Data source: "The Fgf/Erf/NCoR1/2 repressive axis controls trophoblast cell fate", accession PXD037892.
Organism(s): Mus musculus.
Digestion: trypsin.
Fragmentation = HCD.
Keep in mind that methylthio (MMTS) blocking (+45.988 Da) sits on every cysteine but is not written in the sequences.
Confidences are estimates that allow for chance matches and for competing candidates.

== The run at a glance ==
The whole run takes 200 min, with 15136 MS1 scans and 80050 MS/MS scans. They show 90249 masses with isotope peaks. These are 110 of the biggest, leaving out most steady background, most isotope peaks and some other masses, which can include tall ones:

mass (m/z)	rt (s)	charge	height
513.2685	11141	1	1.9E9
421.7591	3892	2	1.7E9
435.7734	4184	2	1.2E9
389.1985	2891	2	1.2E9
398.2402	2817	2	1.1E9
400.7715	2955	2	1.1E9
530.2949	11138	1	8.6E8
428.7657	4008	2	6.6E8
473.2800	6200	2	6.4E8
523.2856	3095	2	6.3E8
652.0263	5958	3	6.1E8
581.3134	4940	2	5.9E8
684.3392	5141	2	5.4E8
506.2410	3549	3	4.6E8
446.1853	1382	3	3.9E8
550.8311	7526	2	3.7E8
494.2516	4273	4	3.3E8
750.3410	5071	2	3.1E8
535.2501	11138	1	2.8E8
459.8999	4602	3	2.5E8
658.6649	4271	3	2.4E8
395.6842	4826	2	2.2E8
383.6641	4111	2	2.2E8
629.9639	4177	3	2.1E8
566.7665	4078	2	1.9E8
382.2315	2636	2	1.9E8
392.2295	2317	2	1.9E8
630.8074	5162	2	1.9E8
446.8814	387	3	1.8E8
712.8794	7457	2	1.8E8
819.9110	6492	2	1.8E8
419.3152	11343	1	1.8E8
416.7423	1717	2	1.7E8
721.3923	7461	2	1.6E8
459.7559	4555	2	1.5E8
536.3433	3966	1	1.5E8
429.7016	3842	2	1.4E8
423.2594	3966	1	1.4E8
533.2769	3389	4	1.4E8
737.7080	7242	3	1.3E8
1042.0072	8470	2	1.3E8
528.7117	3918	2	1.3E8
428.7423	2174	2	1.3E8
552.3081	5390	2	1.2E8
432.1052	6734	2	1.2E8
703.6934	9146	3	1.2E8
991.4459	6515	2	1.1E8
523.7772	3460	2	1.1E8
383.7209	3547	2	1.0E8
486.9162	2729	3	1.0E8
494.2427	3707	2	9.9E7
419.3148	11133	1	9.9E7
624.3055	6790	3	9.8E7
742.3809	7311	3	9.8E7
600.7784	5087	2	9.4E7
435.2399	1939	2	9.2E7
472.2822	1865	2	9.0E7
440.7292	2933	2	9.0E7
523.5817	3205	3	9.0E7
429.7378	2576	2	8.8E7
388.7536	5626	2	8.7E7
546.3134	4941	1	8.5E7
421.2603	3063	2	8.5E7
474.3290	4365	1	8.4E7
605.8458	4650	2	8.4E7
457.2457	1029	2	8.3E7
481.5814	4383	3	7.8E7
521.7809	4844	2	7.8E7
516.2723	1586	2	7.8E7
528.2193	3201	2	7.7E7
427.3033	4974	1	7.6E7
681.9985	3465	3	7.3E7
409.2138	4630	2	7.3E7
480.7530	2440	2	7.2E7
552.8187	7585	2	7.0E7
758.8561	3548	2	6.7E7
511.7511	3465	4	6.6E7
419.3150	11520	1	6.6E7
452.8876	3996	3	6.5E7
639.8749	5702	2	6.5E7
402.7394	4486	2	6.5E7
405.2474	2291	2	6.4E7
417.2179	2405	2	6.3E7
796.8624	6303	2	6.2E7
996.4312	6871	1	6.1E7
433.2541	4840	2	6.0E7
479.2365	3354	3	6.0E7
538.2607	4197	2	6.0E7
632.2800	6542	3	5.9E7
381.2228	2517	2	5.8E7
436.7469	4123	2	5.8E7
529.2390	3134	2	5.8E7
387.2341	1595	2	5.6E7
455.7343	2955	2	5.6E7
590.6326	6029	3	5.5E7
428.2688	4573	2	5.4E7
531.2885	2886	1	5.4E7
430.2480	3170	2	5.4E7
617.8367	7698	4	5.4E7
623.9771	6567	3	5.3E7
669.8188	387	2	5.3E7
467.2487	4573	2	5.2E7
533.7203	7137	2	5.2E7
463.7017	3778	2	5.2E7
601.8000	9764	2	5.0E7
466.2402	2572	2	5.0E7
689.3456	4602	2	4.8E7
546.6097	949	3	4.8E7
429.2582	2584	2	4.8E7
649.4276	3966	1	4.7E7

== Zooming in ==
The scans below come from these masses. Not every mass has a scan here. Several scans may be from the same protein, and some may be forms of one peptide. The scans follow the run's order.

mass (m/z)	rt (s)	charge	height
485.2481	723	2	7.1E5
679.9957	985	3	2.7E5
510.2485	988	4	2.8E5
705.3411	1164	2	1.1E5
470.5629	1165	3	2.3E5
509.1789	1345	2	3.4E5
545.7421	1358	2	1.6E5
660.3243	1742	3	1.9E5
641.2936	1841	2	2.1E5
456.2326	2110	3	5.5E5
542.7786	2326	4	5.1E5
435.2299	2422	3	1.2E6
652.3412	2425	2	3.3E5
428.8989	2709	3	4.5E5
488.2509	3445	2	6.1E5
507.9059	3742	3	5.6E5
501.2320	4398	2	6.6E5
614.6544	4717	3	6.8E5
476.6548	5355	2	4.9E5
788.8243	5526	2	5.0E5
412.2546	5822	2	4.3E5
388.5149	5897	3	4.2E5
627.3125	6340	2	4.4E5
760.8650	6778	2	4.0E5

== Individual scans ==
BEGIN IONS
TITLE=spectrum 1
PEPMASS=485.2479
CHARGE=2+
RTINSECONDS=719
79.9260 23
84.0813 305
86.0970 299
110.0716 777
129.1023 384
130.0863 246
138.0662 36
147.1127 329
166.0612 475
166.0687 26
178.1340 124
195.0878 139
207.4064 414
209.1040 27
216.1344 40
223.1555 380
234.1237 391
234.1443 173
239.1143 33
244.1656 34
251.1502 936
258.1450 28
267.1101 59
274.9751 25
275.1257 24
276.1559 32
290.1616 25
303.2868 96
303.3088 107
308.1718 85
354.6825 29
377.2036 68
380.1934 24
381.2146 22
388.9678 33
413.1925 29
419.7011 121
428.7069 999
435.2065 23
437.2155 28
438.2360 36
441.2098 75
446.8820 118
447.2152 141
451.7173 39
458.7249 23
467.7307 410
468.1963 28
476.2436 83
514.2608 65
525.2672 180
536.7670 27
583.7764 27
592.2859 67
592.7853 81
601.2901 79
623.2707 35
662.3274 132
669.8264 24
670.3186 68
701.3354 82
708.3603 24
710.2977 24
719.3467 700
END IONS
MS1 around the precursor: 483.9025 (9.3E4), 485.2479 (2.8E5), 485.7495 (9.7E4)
Identified fragments: 147.1127 -> y1, 234.1443 -> y2, 381.2146 -> y3, 438.2360 -> y4, 525.2672 -> y5, 662.3274 -> y6, 719.3467 -> y7, 428.7069 -> y8++, 251.1502 -> b2, 308.1718 -> b3, 129.1023 -> y1-H2O, 130.0863 -> y1-NH3, 216.1344 -> y2-H2O, 701.3354 -> y7-H2O, 419.7011 -> y8-H2O++, 290.1616 -> b3-H2O, 223.1555 -> a2, 476.2436 -> p-H2O++, 195.0878 -> internal-HG, 84.0813 -> immonium K-NH3, 86.0970 -> immonium L/I, 110.0716 -> immonium H
Peptide call: LHGHSGFSK (prob. 99%)

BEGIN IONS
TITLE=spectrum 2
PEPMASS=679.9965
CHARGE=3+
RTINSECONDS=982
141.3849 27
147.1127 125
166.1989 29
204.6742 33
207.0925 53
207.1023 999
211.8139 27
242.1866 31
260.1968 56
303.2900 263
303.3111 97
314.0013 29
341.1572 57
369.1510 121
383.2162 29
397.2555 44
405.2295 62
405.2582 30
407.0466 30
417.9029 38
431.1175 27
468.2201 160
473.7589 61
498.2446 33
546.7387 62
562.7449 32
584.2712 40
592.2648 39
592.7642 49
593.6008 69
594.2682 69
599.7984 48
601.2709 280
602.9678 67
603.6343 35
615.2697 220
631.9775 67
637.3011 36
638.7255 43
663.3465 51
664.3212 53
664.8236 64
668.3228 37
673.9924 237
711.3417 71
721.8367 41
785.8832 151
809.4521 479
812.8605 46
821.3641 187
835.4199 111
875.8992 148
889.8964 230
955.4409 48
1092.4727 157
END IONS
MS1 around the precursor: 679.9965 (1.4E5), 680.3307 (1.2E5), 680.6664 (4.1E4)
Identified fragments: 147.1127 -> y1, 260.1968 -> y2, 397.2555 -> y3, 809.4521 -> y7, 405.2295 -> y7++, 473.7589 -> y8++, 599.7984 -> y10++, 664.3212 -> y11++, 721.8367 -> y12++, 785.8832 -> y13++, 835.4199 -> y14++, 602.9678 -> y15+++, 631.9775 -> y16+++, 369.1510 -> b4, 468.2201 -> b5, 711.3417 -> b7, 1092.4727 -> b10, 546.7387 -> b10++, 615.2697 -> b11++, 821.3641 -> b15++, 889.8964 -> b16++, 242.1866 -> y2-H2O, 812.8605 -> b15-NH3++, 341.1572 -> a4, 673.9924 -> p-H2O+++, 663.3465 -> internal-PVSEHL, 664.8236 -> y11++ iso1
Peptide call: GSSHVKDEHDHPVSEHLK (prob. 99%)

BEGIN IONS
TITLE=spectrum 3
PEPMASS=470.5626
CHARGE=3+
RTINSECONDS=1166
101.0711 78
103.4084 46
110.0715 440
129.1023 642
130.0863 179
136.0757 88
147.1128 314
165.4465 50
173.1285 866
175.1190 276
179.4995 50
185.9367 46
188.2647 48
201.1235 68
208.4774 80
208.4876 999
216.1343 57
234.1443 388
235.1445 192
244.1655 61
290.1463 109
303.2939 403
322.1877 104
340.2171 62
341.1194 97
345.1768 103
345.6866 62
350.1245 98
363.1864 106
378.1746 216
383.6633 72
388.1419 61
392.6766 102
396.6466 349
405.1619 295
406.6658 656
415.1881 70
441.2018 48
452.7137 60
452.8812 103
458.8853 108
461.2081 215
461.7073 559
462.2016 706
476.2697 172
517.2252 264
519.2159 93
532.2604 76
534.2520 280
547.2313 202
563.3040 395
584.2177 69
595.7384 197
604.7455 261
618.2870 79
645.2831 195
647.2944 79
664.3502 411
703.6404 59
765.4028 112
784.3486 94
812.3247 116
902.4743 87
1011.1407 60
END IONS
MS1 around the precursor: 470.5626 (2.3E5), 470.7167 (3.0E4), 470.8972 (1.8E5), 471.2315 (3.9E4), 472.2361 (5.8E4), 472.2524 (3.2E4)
Identified fragments: 147.1128 -> y1, 234.1443 -> y2, 363.1864 -> y3, 476.2697 -> y4, 563.3040 -> y5, 664.3502 -> y6, 765.4028 -> y7, 517.2252 -> b5, 645.2831 -> b6, 129.1023 -> y1-H2O, 130.0863 -> y1-NH3, 216.1343 -> y2-H2O, 345.1768 -> y3-H2O, 415.1881 -> b8-H2O++, 101.0711 -> immonium Q
Peptide call: KEGSDQTTSIESK (prob. 99%)

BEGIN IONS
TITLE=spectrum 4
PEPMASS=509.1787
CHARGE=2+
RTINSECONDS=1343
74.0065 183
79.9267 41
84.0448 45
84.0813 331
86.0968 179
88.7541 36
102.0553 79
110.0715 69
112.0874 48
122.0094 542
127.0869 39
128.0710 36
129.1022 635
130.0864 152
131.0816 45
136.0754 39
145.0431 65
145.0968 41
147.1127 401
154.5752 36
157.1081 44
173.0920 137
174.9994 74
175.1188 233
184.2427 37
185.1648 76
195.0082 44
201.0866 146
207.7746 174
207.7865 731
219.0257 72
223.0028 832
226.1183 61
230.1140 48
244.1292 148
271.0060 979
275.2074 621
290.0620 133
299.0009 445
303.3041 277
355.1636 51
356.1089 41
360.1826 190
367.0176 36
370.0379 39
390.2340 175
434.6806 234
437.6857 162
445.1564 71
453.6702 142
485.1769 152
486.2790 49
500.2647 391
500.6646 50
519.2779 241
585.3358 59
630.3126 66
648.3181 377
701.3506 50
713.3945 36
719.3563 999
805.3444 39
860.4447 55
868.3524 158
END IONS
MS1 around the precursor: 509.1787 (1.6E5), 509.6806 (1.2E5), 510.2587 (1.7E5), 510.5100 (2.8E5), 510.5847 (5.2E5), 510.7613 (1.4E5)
Identified fragments: 147.1127 -> y1, 275.2074 -> y2, 390.2340 -> y3, 519.2779 -> y4, 648.3181 -> y5, 719.3563 -> y6, 360.1826 -> y6++, 868.3524 -> y7, 434.6806 -> y7++, 299.0009 -> b2, 370.0379 -> b3, 129.1022 -> y1-H2O, 130.0864 -> y1-NH3, 630.3126 -> y5-H2O, 701.3506 -> y6-H2O, 122.0094 -> a1, 271.0060 -> a2, 500.6646 -> p-NH3++, 173.0920 -> internal-AE-CO, 201.0866 -> internal-AE, 244.1292 -> internal-DK, 445.1564 -> internal-AEED, 84.0448 -> immonium E-H2O, 84.0813 -> immonium K-NH3, 102.0553 -> immonium E
Peptide call: CCAEEDKK (prob. 99%)

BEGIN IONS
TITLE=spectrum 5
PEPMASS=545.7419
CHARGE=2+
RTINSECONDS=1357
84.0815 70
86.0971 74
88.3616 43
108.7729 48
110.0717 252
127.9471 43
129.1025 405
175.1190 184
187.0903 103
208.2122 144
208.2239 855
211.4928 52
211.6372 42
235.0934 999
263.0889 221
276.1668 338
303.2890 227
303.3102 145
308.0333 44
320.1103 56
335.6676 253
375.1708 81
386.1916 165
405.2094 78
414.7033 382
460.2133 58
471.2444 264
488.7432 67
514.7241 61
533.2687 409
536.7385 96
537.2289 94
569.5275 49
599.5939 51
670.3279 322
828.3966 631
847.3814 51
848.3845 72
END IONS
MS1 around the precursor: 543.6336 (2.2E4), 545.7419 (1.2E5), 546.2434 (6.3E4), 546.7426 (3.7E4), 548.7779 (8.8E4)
Identified fragments: 175.1190 -> y1, 276.1668 -> y2, 405.2094 -> y3, 533.2687 -> y4, 670.3279 -> y5, 335.6676 -> y5++, 386.1916 -> y6++, 828.3966 -> y7, 414.7033 -> y7++, 471.2444 -> y8++, 263.0889 -> b2, 320.1103 -> b3, 235.0934 -> a2, 536.7385 -> p-H2O++, 537.2289 -> p-NH3++, 86.0971 -> immonium L/I, 110.0717 -> immonium H
Peptide call: CLGTHQETR (prob. 99%)

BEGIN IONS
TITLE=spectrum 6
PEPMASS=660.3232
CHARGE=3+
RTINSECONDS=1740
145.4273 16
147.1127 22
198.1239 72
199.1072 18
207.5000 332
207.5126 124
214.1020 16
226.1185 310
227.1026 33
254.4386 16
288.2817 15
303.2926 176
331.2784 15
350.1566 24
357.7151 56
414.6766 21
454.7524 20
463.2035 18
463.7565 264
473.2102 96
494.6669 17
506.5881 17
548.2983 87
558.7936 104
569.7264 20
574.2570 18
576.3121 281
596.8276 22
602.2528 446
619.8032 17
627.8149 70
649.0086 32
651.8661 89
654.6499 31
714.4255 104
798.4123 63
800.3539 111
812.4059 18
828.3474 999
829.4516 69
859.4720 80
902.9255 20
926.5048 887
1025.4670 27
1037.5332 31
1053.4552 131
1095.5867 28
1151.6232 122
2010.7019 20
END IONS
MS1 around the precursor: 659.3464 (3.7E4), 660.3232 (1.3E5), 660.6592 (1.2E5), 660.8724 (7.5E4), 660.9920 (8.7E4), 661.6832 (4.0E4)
Identified fragments: 147.1127 -> y1, 714.4255 -> y6, 357.7151 -> y6++, 829.4516 -> y7, 926.5048 -> y8, 463.7565 -> y8++, 1151.6232 -> y10, 576.3121 -> y10++, 473.2102 -> b4, 602.2528 -> b5, 350.1566 -> b6++, 828.3474 -> b7, 414.6766 -> b7++, 463.2035 -> b8++, 1053.4552 -> b9, 454.7524 -> y8-H2O++, 1037.5332 -> y9-NH3, 902.9255 -> y16-H2O++, 574.2570 -> a5, 800.3539 -> a7, 1025.4670 -> a9, 654.6499 -> p-NH3+++, 198.1239 -> internal-PQ-CO, 199.1072 -> internal-EP-CO, 226.1185 -> internal-PQ, 227.1026 -> internal-EP
Peptide call: RNSDEPEPQPDSQRPVK (prob. 99%)

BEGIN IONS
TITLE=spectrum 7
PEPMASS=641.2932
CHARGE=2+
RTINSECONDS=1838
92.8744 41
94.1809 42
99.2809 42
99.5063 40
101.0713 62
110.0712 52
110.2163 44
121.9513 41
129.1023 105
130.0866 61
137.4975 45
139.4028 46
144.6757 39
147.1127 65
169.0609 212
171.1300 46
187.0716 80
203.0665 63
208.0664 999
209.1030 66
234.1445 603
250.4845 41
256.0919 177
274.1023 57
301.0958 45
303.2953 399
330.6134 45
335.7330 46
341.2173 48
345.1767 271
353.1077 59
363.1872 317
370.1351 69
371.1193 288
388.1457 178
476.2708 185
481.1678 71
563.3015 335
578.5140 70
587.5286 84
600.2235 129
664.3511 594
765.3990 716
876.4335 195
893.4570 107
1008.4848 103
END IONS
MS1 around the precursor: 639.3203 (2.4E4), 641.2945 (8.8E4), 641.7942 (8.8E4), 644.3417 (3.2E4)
Relative to scan 3, this peptide measures about 128.09 Da lighter. The peaks in common include that scan's y1, y2, y3, y4, y5, y6 and y7.
Identified fragments: 147.1127 -> y1, 234.1445 -> y2, 363.1872 -> y3, 476.2708 -> y4, 563.3015 -> y5, 664.3511 -> y6, 765.3990 -> y7, 893.4570 -> y8, 1008.4848 -> y9, 187.0716 -> b2, 274.1023 -> b3, 129.1023 -> y1-H2O, 130.0866 -> y1-NH3, 345.1767 -> y3-H2O, 876.4335 -> y8-NH3, 169.0609 -> b2-H2O, 256.0919 -> b3-H2O, 371.1193 -> b4-H2O, 600.2235 -> b6-H2O, 203.0665 -> internal-SD, 388.1457 -> internal-GSDQ, 101.0713 -> immonium Q
Peptide call: EGSDQTTSIESK (prob. 99%)

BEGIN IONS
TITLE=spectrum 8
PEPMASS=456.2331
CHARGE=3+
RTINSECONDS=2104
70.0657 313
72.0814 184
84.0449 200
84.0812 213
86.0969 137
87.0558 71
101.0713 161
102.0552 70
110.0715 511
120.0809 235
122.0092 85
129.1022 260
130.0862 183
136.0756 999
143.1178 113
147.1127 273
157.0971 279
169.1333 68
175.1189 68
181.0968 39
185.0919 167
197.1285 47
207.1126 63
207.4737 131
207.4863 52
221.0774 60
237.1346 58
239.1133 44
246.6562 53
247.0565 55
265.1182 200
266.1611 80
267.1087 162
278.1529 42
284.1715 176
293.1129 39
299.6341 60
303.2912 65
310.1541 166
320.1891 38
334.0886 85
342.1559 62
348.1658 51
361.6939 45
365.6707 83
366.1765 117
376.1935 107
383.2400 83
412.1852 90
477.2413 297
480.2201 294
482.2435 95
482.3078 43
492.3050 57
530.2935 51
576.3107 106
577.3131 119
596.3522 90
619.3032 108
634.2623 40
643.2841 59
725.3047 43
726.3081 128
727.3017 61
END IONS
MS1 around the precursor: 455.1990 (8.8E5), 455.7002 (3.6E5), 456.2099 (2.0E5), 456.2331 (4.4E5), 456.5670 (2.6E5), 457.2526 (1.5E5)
Identified fragments: 147.1127 -> y1, 284.1715 -> y2, 383.2400 -> y3, 482.3078 -> y4, 596.3522 -> y5, 267.1087 -> b2, 366.1765 -> b3, 480.2201 -> b4, 643.2841 -> b5, 129.1022 -> y1-H2O, 130.0862 -> y1-NH3, 266.1611 -> y2-H2O, 348.1658 -> b3-H2O, 239.1133 -> a2, 72.0814 -> immonium V, 84.0449 -> immonium E-H2O, 84.0812 -> immonium K-NH3, 87.0558 -> immonium N, 101.0713 -> immonium Q, 102.0552 -> immonium E, 110.0715 -> immonium H, 136.0756 -> immonium Y
Peptide call: HEVNYQNVVHK (prob. 99%)
Probably mixed in: SPCVTGSGR, charge 2, m/z 455.20; its peaks: 175.1189 -> y1, 185.0919 -> b2, 334.0886 -> b3, 376.1935 -> y4, 477.2413 -> y5, 576.3107 -> y6, 725.3047 -> y7

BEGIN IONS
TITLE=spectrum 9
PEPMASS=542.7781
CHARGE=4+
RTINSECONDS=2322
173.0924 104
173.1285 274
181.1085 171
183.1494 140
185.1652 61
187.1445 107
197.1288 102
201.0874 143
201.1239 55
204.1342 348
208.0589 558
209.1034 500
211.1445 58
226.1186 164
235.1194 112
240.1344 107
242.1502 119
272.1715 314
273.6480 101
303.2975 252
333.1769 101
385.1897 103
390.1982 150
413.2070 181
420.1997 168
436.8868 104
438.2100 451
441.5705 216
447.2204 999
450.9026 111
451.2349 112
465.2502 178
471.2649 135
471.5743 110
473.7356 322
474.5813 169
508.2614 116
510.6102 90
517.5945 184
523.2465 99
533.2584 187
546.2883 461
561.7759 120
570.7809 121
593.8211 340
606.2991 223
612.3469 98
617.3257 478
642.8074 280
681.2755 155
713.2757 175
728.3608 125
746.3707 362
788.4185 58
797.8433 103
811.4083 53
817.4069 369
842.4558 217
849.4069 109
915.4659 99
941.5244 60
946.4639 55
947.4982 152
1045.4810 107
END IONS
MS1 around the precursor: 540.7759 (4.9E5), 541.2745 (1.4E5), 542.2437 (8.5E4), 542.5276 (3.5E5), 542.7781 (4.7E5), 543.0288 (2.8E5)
Identified fragments: 204.1342 -> y2, 333.1769 -> y3, 390.1982 -> y4, 447.2204 -> y5, 546.2883 -> y6, 273.6480 -> y6++, 617.3257 -> y7, 746.3707 -> y8, 817.4069 -> y9, 508.2614 -> y21++++, 209.1034 -> b2, 438.2100 -> b5, 385.1897 -> b8++, 570.7809 -> b11++, 413.2070 -> b12+++, 450.9026 -> b13+++, 474.5813 -> b14+++, 517.5945 -> b15+++, 811.4083 -> b16++, 728.3608 -> y8-H2O, 420.1997 -> b5-H2O, 561.7759 -> b11-H2O++, 181.1085 -> a2, 173.0924 -> internal-AE-CO, 183.1494 -> internal-PL-CO, 201.0874 -> internal-AE, 211.1445 -> internal-PL, 235.1194 -> internal-PH, 606.2991 -> internal-PHNKE, 451.2349 -> b13+++ iso1
Peptide call: HAASAPPHNKEPLAEAVGGEGK with an M+1 precursor (prob. 99%)

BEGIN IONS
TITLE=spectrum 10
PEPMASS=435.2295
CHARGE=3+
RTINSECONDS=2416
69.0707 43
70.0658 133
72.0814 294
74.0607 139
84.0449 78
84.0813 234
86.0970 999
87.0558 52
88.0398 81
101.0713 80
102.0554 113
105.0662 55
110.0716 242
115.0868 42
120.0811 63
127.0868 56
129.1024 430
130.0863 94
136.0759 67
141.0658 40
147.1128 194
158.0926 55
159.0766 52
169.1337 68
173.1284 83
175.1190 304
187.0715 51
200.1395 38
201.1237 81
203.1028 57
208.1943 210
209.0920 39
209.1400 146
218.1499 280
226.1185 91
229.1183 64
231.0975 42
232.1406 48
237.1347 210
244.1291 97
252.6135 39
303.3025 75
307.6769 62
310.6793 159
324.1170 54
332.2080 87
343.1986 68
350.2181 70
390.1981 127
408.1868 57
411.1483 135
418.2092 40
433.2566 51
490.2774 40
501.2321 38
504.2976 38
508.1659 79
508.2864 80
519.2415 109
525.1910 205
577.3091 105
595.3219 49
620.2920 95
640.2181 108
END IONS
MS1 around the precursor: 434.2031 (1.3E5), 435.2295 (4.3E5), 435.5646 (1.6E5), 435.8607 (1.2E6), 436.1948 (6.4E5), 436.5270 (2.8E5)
Identified fragments: 147.1128 -> y1, 74.0607 -> y1++, 218.1499 -> y2, 390.1981 -> y4, 519.2415 -> y5, 620.2920 -> y6, 229.1183 -> b2, 129.1024 -> y1-H2O, 130.0863 -> y1-NH3, 200.1395 -> y2-H2O, 501.2321 -> y5-H2O, 201.1237 -> a2, 343.1986 -> internal-DKV, 72.0814 -> immonium V, 84.0449 -> immonium E-H2O, 84.0813 -> immonium K-NH3, 86.0970 -> immonium L/I, 88.0398 -> immonium D, 102.0554 -> immonium E
Peptide call: IDKVEVTEGDAK (prob. 99%)
Probably mixed in: HVLTGSADNSCR, charge 3, m/z 435.86; its peaks: 175.1190 -> y1, 237.1347 -> b2, 324.1170 -> y2, 350.2181 -> b3, 411.1483 -> y3, 508.2864 -> b5, 525.1910 -> y4, 595.3219 -> b6, 640.2181 -> y5

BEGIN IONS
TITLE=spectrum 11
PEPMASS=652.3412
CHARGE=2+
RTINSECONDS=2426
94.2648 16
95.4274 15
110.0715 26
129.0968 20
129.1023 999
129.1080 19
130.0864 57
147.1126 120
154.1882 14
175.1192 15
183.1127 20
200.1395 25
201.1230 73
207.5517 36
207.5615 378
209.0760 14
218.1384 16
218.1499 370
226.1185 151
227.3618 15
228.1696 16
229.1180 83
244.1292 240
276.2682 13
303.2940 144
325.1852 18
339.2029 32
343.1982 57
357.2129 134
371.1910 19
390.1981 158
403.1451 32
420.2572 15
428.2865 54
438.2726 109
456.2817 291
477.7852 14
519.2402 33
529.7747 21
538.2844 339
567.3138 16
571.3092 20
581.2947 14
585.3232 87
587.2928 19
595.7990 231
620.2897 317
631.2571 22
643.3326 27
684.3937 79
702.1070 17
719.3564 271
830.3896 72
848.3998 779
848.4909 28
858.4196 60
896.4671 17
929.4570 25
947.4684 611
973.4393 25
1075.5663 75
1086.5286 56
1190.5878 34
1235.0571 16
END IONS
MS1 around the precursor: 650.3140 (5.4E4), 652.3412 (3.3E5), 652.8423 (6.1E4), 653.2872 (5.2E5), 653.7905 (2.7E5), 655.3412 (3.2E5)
The same neutral mass as scan 10, at another charge and at about the same time. Shared peaks include scan 10's b2, y1, y2, y4, y5 and y6.
Identified fragments: 147.1126 -> y1, 218.1499 -> y2, 390.1981 -> y4, 519.2402 -> y5, 620.2897 -> y6, 719.3564 -> y7, 848.3998 -> y8, 947.4684 -> y9, 1075.5663 -> y10, 538.2844 -> y10++, 1190.5878 -> y11, 595.7990 -> y11++, 229.1180 -> b2, 357.2129 -> b3, 456.2817 -> b4, 585.3232 -> b5, 684.3937 -> b6, 1086.5286 -> b10, 129.1023 -> y1-H2O, 130.0864 -> y1-NH3, 200.1395 -> y2-H2O, 830.3896 -> y8-H2O, 929.4570 -> y9-H2O, 529.7747 -> y10-NH3++, 339.2029 -> b3-H2O, 438.2726 -> b4-H2O, 567.3138 -> b5-H2O, 896.4671 -> b8-H2O, 201.1230 -> a2, 428.2865 -> a4, 643.3326 -> p-H2O++, 228.1696 -> internal-KV, 244.1292 -> internal-DK, 343.1982 -> internal-DKV, 403.1451 -> internal-TEGD
Peptide call: IDKVEVTEGDAK (prob. 99%)

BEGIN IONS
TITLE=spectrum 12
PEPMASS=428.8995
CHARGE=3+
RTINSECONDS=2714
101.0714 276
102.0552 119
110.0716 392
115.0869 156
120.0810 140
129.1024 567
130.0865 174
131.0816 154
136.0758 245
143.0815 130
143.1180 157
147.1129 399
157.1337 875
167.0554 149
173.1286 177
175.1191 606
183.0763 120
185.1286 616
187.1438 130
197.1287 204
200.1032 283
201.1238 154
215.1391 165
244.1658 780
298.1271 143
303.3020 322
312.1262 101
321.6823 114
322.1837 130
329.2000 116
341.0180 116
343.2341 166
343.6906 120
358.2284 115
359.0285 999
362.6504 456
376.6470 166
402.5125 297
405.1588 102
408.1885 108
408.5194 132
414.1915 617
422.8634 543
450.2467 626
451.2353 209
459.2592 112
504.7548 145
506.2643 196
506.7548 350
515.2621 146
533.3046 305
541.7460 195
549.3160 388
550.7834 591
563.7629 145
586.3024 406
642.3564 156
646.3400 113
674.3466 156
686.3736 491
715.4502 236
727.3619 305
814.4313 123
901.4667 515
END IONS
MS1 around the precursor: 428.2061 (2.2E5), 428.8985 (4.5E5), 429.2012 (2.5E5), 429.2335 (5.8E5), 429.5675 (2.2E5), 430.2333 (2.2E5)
Identified fragments: 175.1191 -> y1, 450.2467 -> y4, 549.3160 -> y5, 686.3736 -> y6, 343.6906 -> y6++, 814.4313 -> y7, 901.4667 -> y8, 451.2353 -> y8++, 515.2621 -> y9++, 550.7834 -> y10++, 586.3024 -> y11++, 185.1286 -> b2, 506.2643 -> y9-H2O++, 506.7548 -> y9-NH3++, 157.1337 -> a2, 101.0714 -> immonium Q, 110.0716 -> immonium H, 120.0810 -> immonium F
Peptide call: LAAQSQHVGFAR (prob. 99%)

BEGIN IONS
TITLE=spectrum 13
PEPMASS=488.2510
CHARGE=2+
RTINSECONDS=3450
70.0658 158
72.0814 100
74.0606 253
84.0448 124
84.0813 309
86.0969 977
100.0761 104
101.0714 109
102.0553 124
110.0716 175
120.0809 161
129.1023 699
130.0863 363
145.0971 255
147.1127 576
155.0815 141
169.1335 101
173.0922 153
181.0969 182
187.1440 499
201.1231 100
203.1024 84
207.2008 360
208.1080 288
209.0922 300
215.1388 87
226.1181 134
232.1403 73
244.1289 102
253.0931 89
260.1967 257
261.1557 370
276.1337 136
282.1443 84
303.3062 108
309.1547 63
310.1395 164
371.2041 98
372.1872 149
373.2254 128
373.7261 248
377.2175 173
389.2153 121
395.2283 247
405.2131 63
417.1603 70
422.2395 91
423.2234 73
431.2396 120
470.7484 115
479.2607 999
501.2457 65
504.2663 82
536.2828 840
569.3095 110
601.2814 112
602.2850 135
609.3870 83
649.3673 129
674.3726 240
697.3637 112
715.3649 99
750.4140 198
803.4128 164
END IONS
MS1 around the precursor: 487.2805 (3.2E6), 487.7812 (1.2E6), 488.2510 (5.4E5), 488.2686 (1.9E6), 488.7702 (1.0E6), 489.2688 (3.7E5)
Identified fragments: 147.1127 -> y1, 260.1967 -> y2, 504.2663 -> y4, 674.3726 -> y6, 803.4128 -> y7, 173.0922 -> b2, 601.2814 -> b6, 129.1023 -> y1-H2O, 130.0863 -> y1-NH3, 155.0815 -> b2-H2O, 145.0971 -> a2, 74.0606 -> immonium T, 84.0448 -> immonium E-H2O, 84.0813 -> immonium K-NH3, 86.0969 -> immonium L/I, 102.0553 -> immonium E
Peptide call: ATEGIEDIK (prob. 99%)

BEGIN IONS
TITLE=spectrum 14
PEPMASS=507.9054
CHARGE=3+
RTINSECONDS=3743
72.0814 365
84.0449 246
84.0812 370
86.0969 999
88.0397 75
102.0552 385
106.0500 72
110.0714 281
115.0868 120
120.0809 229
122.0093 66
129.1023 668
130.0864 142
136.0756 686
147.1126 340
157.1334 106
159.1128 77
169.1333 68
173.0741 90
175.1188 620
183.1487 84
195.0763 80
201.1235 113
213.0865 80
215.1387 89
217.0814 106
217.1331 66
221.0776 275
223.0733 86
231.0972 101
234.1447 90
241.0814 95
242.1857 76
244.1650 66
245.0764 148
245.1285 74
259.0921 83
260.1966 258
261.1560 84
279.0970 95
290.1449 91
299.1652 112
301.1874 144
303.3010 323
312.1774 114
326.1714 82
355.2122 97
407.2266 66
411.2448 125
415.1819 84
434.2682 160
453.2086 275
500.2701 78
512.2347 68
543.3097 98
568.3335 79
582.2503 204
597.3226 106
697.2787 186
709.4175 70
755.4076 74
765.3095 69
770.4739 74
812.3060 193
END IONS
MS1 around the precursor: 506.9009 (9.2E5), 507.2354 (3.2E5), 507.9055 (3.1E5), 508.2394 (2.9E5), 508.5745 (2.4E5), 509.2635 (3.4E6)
Identified fragments: 175.1188 -> y1, 290.1449 -> y2, 453.2086 -> y3, 582.2503 -> y4, 697.2787 -> y5, 812.3060 -> y6, 242.1857 -> b2, 500.2701 -> b4, 597.3226 -> b5, 299.1652 -> b5++, 326.1714 -> internal-PLD, 84.0449 -> immonium E-H2O, 84.0812 -> immonium K-NH3, 86.0969 -> immonium L/I, 88.0397 -> immonium D, 102.0552 -> immonium E, 136.0756 -> immonium Y
Peptide call: IKEEPLDDEYDR (prob. 99%)

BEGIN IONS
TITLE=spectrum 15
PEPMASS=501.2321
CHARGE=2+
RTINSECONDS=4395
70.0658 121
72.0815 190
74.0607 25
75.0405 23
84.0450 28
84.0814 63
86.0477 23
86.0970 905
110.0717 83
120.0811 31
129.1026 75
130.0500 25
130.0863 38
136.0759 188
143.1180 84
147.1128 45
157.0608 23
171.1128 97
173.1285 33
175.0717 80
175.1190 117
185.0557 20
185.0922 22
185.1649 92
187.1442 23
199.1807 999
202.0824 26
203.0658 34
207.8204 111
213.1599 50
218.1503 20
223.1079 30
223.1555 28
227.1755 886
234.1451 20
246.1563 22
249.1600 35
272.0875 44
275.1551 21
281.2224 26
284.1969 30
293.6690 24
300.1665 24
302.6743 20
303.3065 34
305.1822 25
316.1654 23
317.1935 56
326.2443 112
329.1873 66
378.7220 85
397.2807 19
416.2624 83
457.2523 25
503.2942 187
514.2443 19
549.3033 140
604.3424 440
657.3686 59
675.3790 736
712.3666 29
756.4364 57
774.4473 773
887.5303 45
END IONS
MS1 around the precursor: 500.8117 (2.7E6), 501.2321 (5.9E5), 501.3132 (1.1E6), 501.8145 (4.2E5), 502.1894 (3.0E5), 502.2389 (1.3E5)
Identified fragments: 147.1128 -> y1, 234.1451 -> y2, 305.1822 -> y3, 549.3033 -> y5, 275.1551 -> y5++, 712.3666 -> y6, 203.0658 -> b2, 129.1026 -> y1-H2O, 130.0863 -> y1-NH3, 185.0557 -> b2-H2O, 272.0875 -> b3-H2O, 175.0717 -> a2, 70.0658 -> immonium P, 84.0814 -> immonium K-NH3, 120.0811 -> immonium F, 136.0759 -> immonium Y
Peptide call: DSSYPFASK (prob. 90%)
Probably mixed in: LLVATSVAAR, charge 2, m/z 500.81; its peaks: 175.1190 -> y1, 227.1755 -> b2, 246.1563 -> y2, 317.1935 -> y3, 326.2443 -> b3, 397.2807 -> b4, 416.2624 -> y4, 503.2942 -> y5, 604.3424 -> y6, 675.3790 -> y7, 774.4473 -> y8, 887.5303 -> y9

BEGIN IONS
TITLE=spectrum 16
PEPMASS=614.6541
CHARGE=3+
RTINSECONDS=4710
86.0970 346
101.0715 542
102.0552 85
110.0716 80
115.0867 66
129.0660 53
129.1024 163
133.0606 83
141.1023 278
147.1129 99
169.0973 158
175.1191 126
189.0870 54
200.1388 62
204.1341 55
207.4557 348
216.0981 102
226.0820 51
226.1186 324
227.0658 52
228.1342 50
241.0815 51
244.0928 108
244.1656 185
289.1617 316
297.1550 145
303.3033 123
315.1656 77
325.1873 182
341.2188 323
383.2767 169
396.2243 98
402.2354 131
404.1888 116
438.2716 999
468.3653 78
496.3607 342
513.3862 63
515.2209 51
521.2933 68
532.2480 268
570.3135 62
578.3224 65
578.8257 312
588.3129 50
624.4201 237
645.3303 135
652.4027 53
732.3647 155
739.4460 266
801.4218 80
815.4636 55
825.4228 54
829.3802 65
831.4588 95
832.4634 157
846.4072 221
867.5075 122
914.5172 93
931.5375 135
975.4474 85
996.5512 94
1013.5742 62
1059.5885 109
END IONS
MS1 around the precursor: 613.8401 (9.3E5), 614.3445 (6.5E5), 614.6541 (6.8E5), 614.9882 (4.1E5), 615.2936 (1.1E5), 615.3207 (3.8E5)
Identified fragments: 175.1191 -> y1, 289.1617 -> y2, 404.1888 -> y3, 532.2480 -> y4, 645.3303 -> y5, 732.3647 -> y6, 846.4072 -> y7, 975.4474 -> y8, 383.2767 -> b3, 496.3607 -> b4, 624.4201 -> b5, 739.4460 -> b6, 867.5075 -> b7, 996.5512 -> b8, 515.2209 -> y4-NH3, 829.3802 -> y7-NH3, 825.4228 -> b14-H2O++, 468.3653 -> a4, 297.1550 -> internal-NSL-H2O, 315.1656 -> internal-NSL, 86.0970 -> immonium L/I, 101.0715 -> immonium Q, 102.0552 -> immonium E
Peptide call: RLLLQDQENSLQDNR (prob. 99%)

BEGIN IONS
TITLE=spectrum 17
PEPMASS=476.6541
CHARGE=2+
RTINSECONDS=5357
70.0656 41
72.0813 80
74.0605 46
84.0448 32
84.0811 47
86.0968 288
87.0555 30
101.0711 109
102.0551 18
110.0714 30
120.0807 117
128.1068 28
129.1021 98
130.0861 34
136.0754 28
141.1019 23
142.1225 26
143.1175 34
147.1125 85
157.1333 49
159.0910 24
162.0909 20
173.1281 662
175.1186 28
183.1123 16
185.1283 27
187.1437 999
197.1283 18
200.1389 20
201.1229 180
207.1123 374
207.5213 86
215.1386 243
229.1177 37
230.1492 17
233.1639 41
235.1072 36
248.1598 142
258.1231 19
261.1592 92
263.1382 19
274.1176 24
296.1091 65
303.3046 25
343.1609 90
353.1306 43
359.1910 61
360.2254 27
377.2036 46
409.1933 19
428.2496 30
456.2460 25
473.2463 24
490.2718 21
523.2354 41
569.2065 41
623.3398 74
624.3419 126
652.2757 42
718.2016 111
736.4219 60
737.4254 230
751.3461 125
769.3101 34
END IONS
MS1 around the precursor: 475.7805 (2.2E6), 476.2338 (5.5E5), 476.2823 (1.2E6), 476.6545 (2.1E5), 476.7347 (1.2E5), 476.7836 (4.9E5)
Identified fragments: 147.1125 -> y1, 296.1091 -> y2, 353.1306 -> y3, 569.2065 -> y5, 718.2016 -> y6, 235.1072 -> b2, 129.1021 -> y1-H2O, 130.0861 -> y1-NH3, 207.1123 -> a2, 84.0448 -> immonium E-H2O, 84.0811 -> immonium K-NH3, 102.0551 -> immonium E, 120.0807 -> immonium F
Peptide call: SFCSEGCK (prob. 99%)
Probably mixed in: TVVENICK, charge 2, m/z 476.24; its peaks: 201.1229 -> b2, 409.1933 -> y3, 523.2354 -> y4, 652.2757 -> y5, 751.3461 -> y6

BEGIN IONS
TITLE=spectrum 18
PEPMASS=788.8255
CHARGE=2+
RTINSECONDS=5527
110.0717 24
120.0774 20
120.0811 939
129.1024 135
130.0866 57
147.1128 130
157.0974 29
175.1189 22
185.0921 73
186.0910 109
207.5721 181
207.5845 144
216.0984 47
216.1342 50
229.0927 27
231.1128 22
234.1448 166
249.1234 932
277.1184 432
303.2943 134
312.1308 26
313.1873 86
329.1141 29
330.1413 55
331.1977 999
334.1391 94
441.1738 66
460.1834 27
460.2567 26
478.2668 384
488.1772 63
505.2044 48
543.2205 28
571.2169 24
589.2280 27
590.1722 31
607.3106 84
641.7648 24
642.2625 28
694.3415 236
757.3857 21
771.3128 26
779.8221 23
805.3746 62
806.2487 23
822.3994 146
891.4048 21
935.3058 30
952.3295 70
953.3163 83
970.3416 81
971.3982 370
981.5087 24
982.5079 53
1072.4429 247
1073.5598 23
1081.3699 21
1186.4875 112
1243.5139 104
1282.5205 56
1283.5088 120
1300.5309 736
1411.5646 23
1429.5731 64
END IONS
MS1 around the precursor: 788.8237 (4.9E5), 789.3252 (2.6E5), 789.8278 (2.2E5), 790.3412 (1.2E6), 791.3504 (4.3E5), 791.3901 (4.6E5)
Identified fragments: 147.1128 -> y1, 234.1448 -> y2, 331.1977 -> y3, 478.2668 -> y4, 607.3106 -> y5, 694.3415 -> y6, 822.3994 -> y7, 971.3982 -> y8, 1072.4429 -> y9, 1186.4875 -> y10, 1243.5139 -> y11, 1300.5309 -> y12, 1429.5731 -> y13, 277.1184 -> b2, 334.1391 -> b3, 505.2044 -> b5, 970.3416 -> b9, 129.1024 -> y1-H2O, 130.0866 -> y1-NH3, 216.1342 -> y2-H2O, 313.1873 -> y3-H2O, 460.2567 -> y4-H2O, 805.3746 -> y7-NH3, 1282.5205 -> y12-H2O, 1283.5088 -> y12-NH3, 641.7648 -> y12-H2O++, 1411.5646 -> y13-H2O, 488.1772 -> b5-NH3, 589.2280 -> b6-NH3, 952.3295 -> b9-H2O, 953.3163 -> b9-NH3, 1081.3699 -> b10-H2O, 249.1234 -> a2, 779.8221 -> p-H2O++, 157.0974 -> internal-PS-CO, 185.0921 -> internal-PS, 216.0984 -> internal-NT, 229.0927 -> internal-GGN, 330.1413 -> internal-GGNT, 120.0811 -> immonium F, 642.2625 -> y12-H2O++ iso1
Peptide call: FEGGNTCQSEFPSK (prob. 99%)

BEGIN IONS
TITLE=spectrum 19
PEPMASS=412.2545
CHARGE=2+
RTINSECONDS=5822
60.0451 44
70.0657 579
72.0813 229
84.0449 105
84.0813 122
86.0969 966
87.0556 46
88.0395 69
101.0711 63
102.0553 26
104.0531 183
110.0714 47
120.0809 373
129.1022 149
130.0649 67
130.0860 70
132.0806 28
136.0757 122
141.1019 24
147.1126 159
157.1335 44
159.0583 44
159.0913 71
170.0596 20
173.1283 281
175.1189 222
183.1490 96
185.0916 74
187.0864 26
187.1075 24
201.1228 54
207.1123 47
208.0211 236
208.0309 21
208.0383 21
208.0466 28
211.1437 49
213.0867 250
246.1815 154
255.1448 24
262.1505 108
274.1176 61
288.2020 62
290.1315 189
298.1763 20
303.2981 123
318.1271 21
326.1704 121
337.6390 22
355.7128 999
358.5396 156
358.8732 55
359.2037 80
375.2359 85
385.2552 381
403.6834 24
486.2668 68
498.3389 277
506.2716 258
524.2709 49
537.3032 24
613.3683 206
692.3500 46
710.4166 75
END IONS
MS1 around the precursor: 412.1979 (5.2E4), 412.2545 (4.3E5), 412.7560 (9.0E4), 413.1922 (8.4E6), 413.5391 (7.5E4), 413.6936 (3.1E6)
Identified fragments: 175.1189 -> y1, 288.2020 -> y2, 385.2552 -> y3, 498.3389 -> y4, 613.3683 -> y5, 710.4166 -> y6, 355.7128 -> y6++, 211.1437 -> b2, 326.1704 -> b3, 183.1490 -> a2, 298.1763 -> a3, 185.0916 -> internal-PD-CO, 213.0867 -> internal-PD, 70.0657 -> immonium P, 86.0969 -> immonium L/I, 88.0395 -> immonium D
Peptide call: LPDIPLR (prob. 99%)

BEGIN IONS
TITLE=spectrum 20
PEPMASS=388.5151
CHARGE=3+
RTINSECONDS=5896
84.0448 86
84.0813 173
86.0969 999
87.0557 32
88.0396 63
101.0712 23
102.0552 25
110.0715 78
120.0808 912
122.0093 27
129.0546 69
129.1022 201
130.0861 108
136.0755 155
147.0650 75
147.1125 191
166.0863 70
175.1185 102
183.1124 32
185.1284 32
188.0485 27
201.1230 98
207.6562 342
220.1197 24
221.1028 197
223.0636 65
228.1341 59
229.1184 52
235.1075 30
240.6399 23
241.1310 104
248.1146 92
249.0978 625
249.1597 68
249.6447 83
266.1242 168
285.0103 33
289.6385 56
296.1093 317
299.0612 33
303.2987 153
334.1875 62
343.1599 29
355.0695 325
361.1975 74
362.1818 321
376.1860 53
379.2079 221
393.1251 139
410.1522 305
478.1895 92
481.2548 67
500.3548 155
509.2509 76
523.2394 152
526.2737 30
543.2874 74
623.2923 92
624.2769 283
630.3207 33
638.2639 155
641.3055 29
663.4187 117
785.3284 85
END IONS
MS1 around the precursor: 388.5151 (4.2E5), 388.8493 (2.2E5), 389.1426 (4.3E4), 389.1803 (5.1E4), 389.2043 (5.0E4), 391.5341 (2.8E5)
Identified fragments: 147.1125 -> y1, 296.1093 -> y2, 410.1522 -> y3, 523.2394 -> y4, 638.2639 -> y5, 785.3284 -> y6, 266.1242 -> b2, 379.2079 -> b3, 526.2737 -> b4, 641.3055 -> b5, 129.1022 -> y1-H2O, 130.0861 -> y1-NH3, 393.1251 -> y3-NH3, 248.1146 -> b2-H2O, 249.0978 -> b2-NH3, 361.1975 -> b3-H2O, 362.1818 -> b3-NH3, 509.2509 -> b4-NH3, 623.2923 -> b5-H2O, 624.2769 -> b5-NH3, 101.0712 -> a1, 201.1230 -> internal-DL-CO, 228.1341 -> internal-LN, 229.1184 -> internal-DL, 343.1599 -> internal-DLN, 376.1860 -> internal-LFD, 84.0448 -> immonium Q-NH3, 84.0813 -> immonium K-NH3, 86.0969 -> immonium L/I, 87.0557 -> immonium N, 88.0396 -> immonium D, 110.0715 -> immonium H, 120.0808 -> immonium F
Peptide call: QHLFDLNCK (prob. 99%)

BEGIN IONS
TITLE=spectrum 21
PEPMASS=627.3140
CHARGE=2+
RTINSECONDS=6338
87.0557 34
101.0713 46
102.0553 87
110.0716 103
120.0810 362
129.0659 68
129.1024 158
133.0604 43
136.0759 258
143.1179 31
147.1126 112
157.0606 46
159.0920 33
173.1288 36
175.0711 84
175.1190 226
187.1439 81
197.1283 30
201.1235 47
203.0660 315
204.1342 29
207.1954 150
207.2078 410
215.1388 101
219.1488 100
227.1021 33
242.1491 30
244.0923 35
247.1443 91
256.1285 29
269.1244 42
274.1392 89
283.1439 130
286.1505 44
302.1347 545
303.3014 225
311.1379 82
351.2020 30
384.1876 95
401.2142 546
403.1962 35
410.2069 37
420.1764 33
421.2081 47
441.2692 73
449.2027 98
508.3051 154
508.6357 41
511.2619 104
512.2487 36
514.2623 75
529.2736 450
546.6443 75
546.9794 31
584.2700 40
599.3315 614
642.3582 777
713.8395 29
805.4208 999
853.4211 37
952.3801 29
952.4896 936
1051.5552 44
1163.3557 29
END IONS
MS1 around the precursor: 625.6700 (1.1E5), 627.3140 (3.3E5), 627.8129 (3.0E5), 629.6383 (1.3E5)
Identified fragments: 175.1190 -> y1, 401.2142 -> y3, 529.2736 -> y4, 642.3582 -> y5, 805.4208 -> y6, 952.4896 -> y7, 1051.5552 -> y8, 203.0660 -> b2, 302.1347 -> b3, 449.2027 -> b4, 286.1505 -> y2-H2O, 384.1876 -> y3-NH3, 511.2619 -> y4-H2O, 512.2487 -> y4-NH3, 175.0711 -> a2, 274.1392 -> a3, 421.2081 -> a4, 219.1488 -> internal-VF-CO, 227.1021 -> internal-PE, 242.1491 -> internal-LQ, 247.1443 -> internal-VF, 283.1439 -> internal-FY-CO, 311.1379 -> internal-FY, 410.2069 -> internal-VFY, 101.0713 -> immonium Q, 102.0553 -> immonium E, 120.0810 -> immonium F, 136.0759 -> immonium Y
Peptide call: SDVFYLQPER (prob. 99%)

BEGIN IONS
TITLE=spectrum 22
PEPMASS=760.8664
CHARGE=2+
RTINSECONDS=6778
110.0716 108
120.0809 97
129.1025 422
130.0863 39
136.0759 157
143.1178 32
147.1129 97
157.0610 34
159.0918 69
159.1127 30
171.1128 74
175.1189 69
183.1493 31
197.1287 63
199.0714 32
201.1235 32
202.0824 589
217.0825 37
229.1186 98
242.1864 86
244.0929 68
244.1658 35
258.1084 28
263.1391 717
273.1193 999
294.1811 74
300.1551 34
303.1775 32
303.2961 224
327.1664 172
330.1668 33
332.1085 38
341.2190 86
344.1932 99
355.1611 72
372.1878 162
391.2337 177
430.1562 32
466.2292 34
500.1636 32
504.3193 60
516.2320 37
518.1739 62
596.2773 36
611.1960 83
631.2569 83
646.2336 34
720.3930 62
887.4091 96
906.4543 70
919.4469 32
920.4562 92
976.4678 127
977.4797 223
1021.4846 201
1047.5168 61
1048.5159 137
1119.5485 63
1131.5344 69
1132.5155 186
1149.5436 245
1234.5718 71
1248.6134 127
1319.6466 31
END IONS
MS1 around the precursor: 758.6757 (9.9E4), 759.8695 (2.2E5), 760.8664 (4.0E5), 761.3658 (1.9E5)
Identified fragments: 263.1391 -> y2, 391.2337 -> y3, 504.3193 -> y4, 720.3930 -> y6, 906.4543 -> y8, 1021.4846 -> y9, 1149.5436 -> y10, 1248.6134 -> y11, 1319.6466 -> y12, 202.0824 -> b2, 273.1193 -> b3, 372.1878 -> b4, 1131.5344 -> y10-H2O, 1132.5155 -> y10-NH3, 355.1611 -> b4-NH3, 344.1932 -> a4, 143.1178 -> internal-AV-CO, 171.1128 -> internal-AV, 199.0714 -> internal-SE-H2O, 217.0825 -> internal-SE, 242.1864 -> internal-LK, 244.0929 -> internal-QD, 330.1668 -> internal-SEL, 332.1085 -> internal-DSE, 430.1562 -> internal-QDAD, 120.0809 -> immonium F
Peptide call: SNAVQDADSELKPF (prob. 99%)

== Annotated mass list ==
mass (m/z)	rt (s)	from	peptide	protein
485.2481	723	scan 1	LHGHSGFSK	Phf3
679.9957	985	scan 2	GSSHVKDEHDHPVSEHLK	Phf3
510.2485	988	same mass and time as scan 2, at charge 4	GSSHVKDEHDHPVSEHLK	Phf3
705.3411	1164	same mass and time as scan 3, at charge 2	KEGSDQTTSIESK	Phf3
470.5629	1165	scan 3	KEGSDQTTSIESK	Phf3
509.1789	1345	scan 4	CCAEEDKK	Phf3
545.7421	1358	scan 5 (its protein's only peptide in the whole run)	CLGTHQETR	Znhit1 (rests on one peptide)
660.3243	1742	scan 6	RNSDEPEPQPDSQRPVK	a variant or close relative of Phf3
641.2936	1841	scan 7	EGSDQTTSIESK	Phf3
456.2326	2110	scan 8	HEVNYQNVVHK	Zmym4
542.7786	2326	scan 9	HAASAPPHNKEPLAEAVGGEGK with an M+1 precursor	Phf3
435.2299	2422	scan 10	IDKVEVTEGDAK	Phf3
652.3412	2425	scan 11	IDKVEVTEGDAK	Phf3
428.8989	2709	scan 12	LAAQSQHVGFAR	Zmym4
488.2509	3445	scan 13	ATEGIEDIK	Zmym4
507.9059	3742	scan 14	IKEEPLDDEYDR	Zmym4
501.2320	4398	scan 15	DSSYPFASK	Zmym4
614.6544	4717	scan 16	RLLLQDQENSLQDNR	Phf3
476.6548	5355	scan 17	SFCSEGCK	Zmym4
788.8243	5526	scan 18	FEGGNTCQSEFPSK	Phf3
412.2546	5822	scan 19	LPDIPLR	Ints8
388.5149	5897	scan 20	QHLFDLNCK	Phf3
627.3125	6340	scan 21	SDVFYLQPER	Zmym4
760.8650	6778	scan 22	SNAVQDADSELKPF	Zmym4

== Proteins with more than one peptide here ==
- Scans 1, 2, 3, 4, 6, 7, 9, 10, 11, 16, 18 and 20: 11 peptides of PHD finger protein 3 (Phf3, B2RQG2) or of its close relatives.
- Scans 8, 12, 13, 14, 15, 17, 21 and 22: 8 peptides of Zinc finger MYM-type protein 4 (Zmym4, A2A791). These scans cover residues 224-232, 249-260, 455-465, 669-680, 750-757, 1027-1035, 1117-1130 and 1489-1498 of its 1549 residues.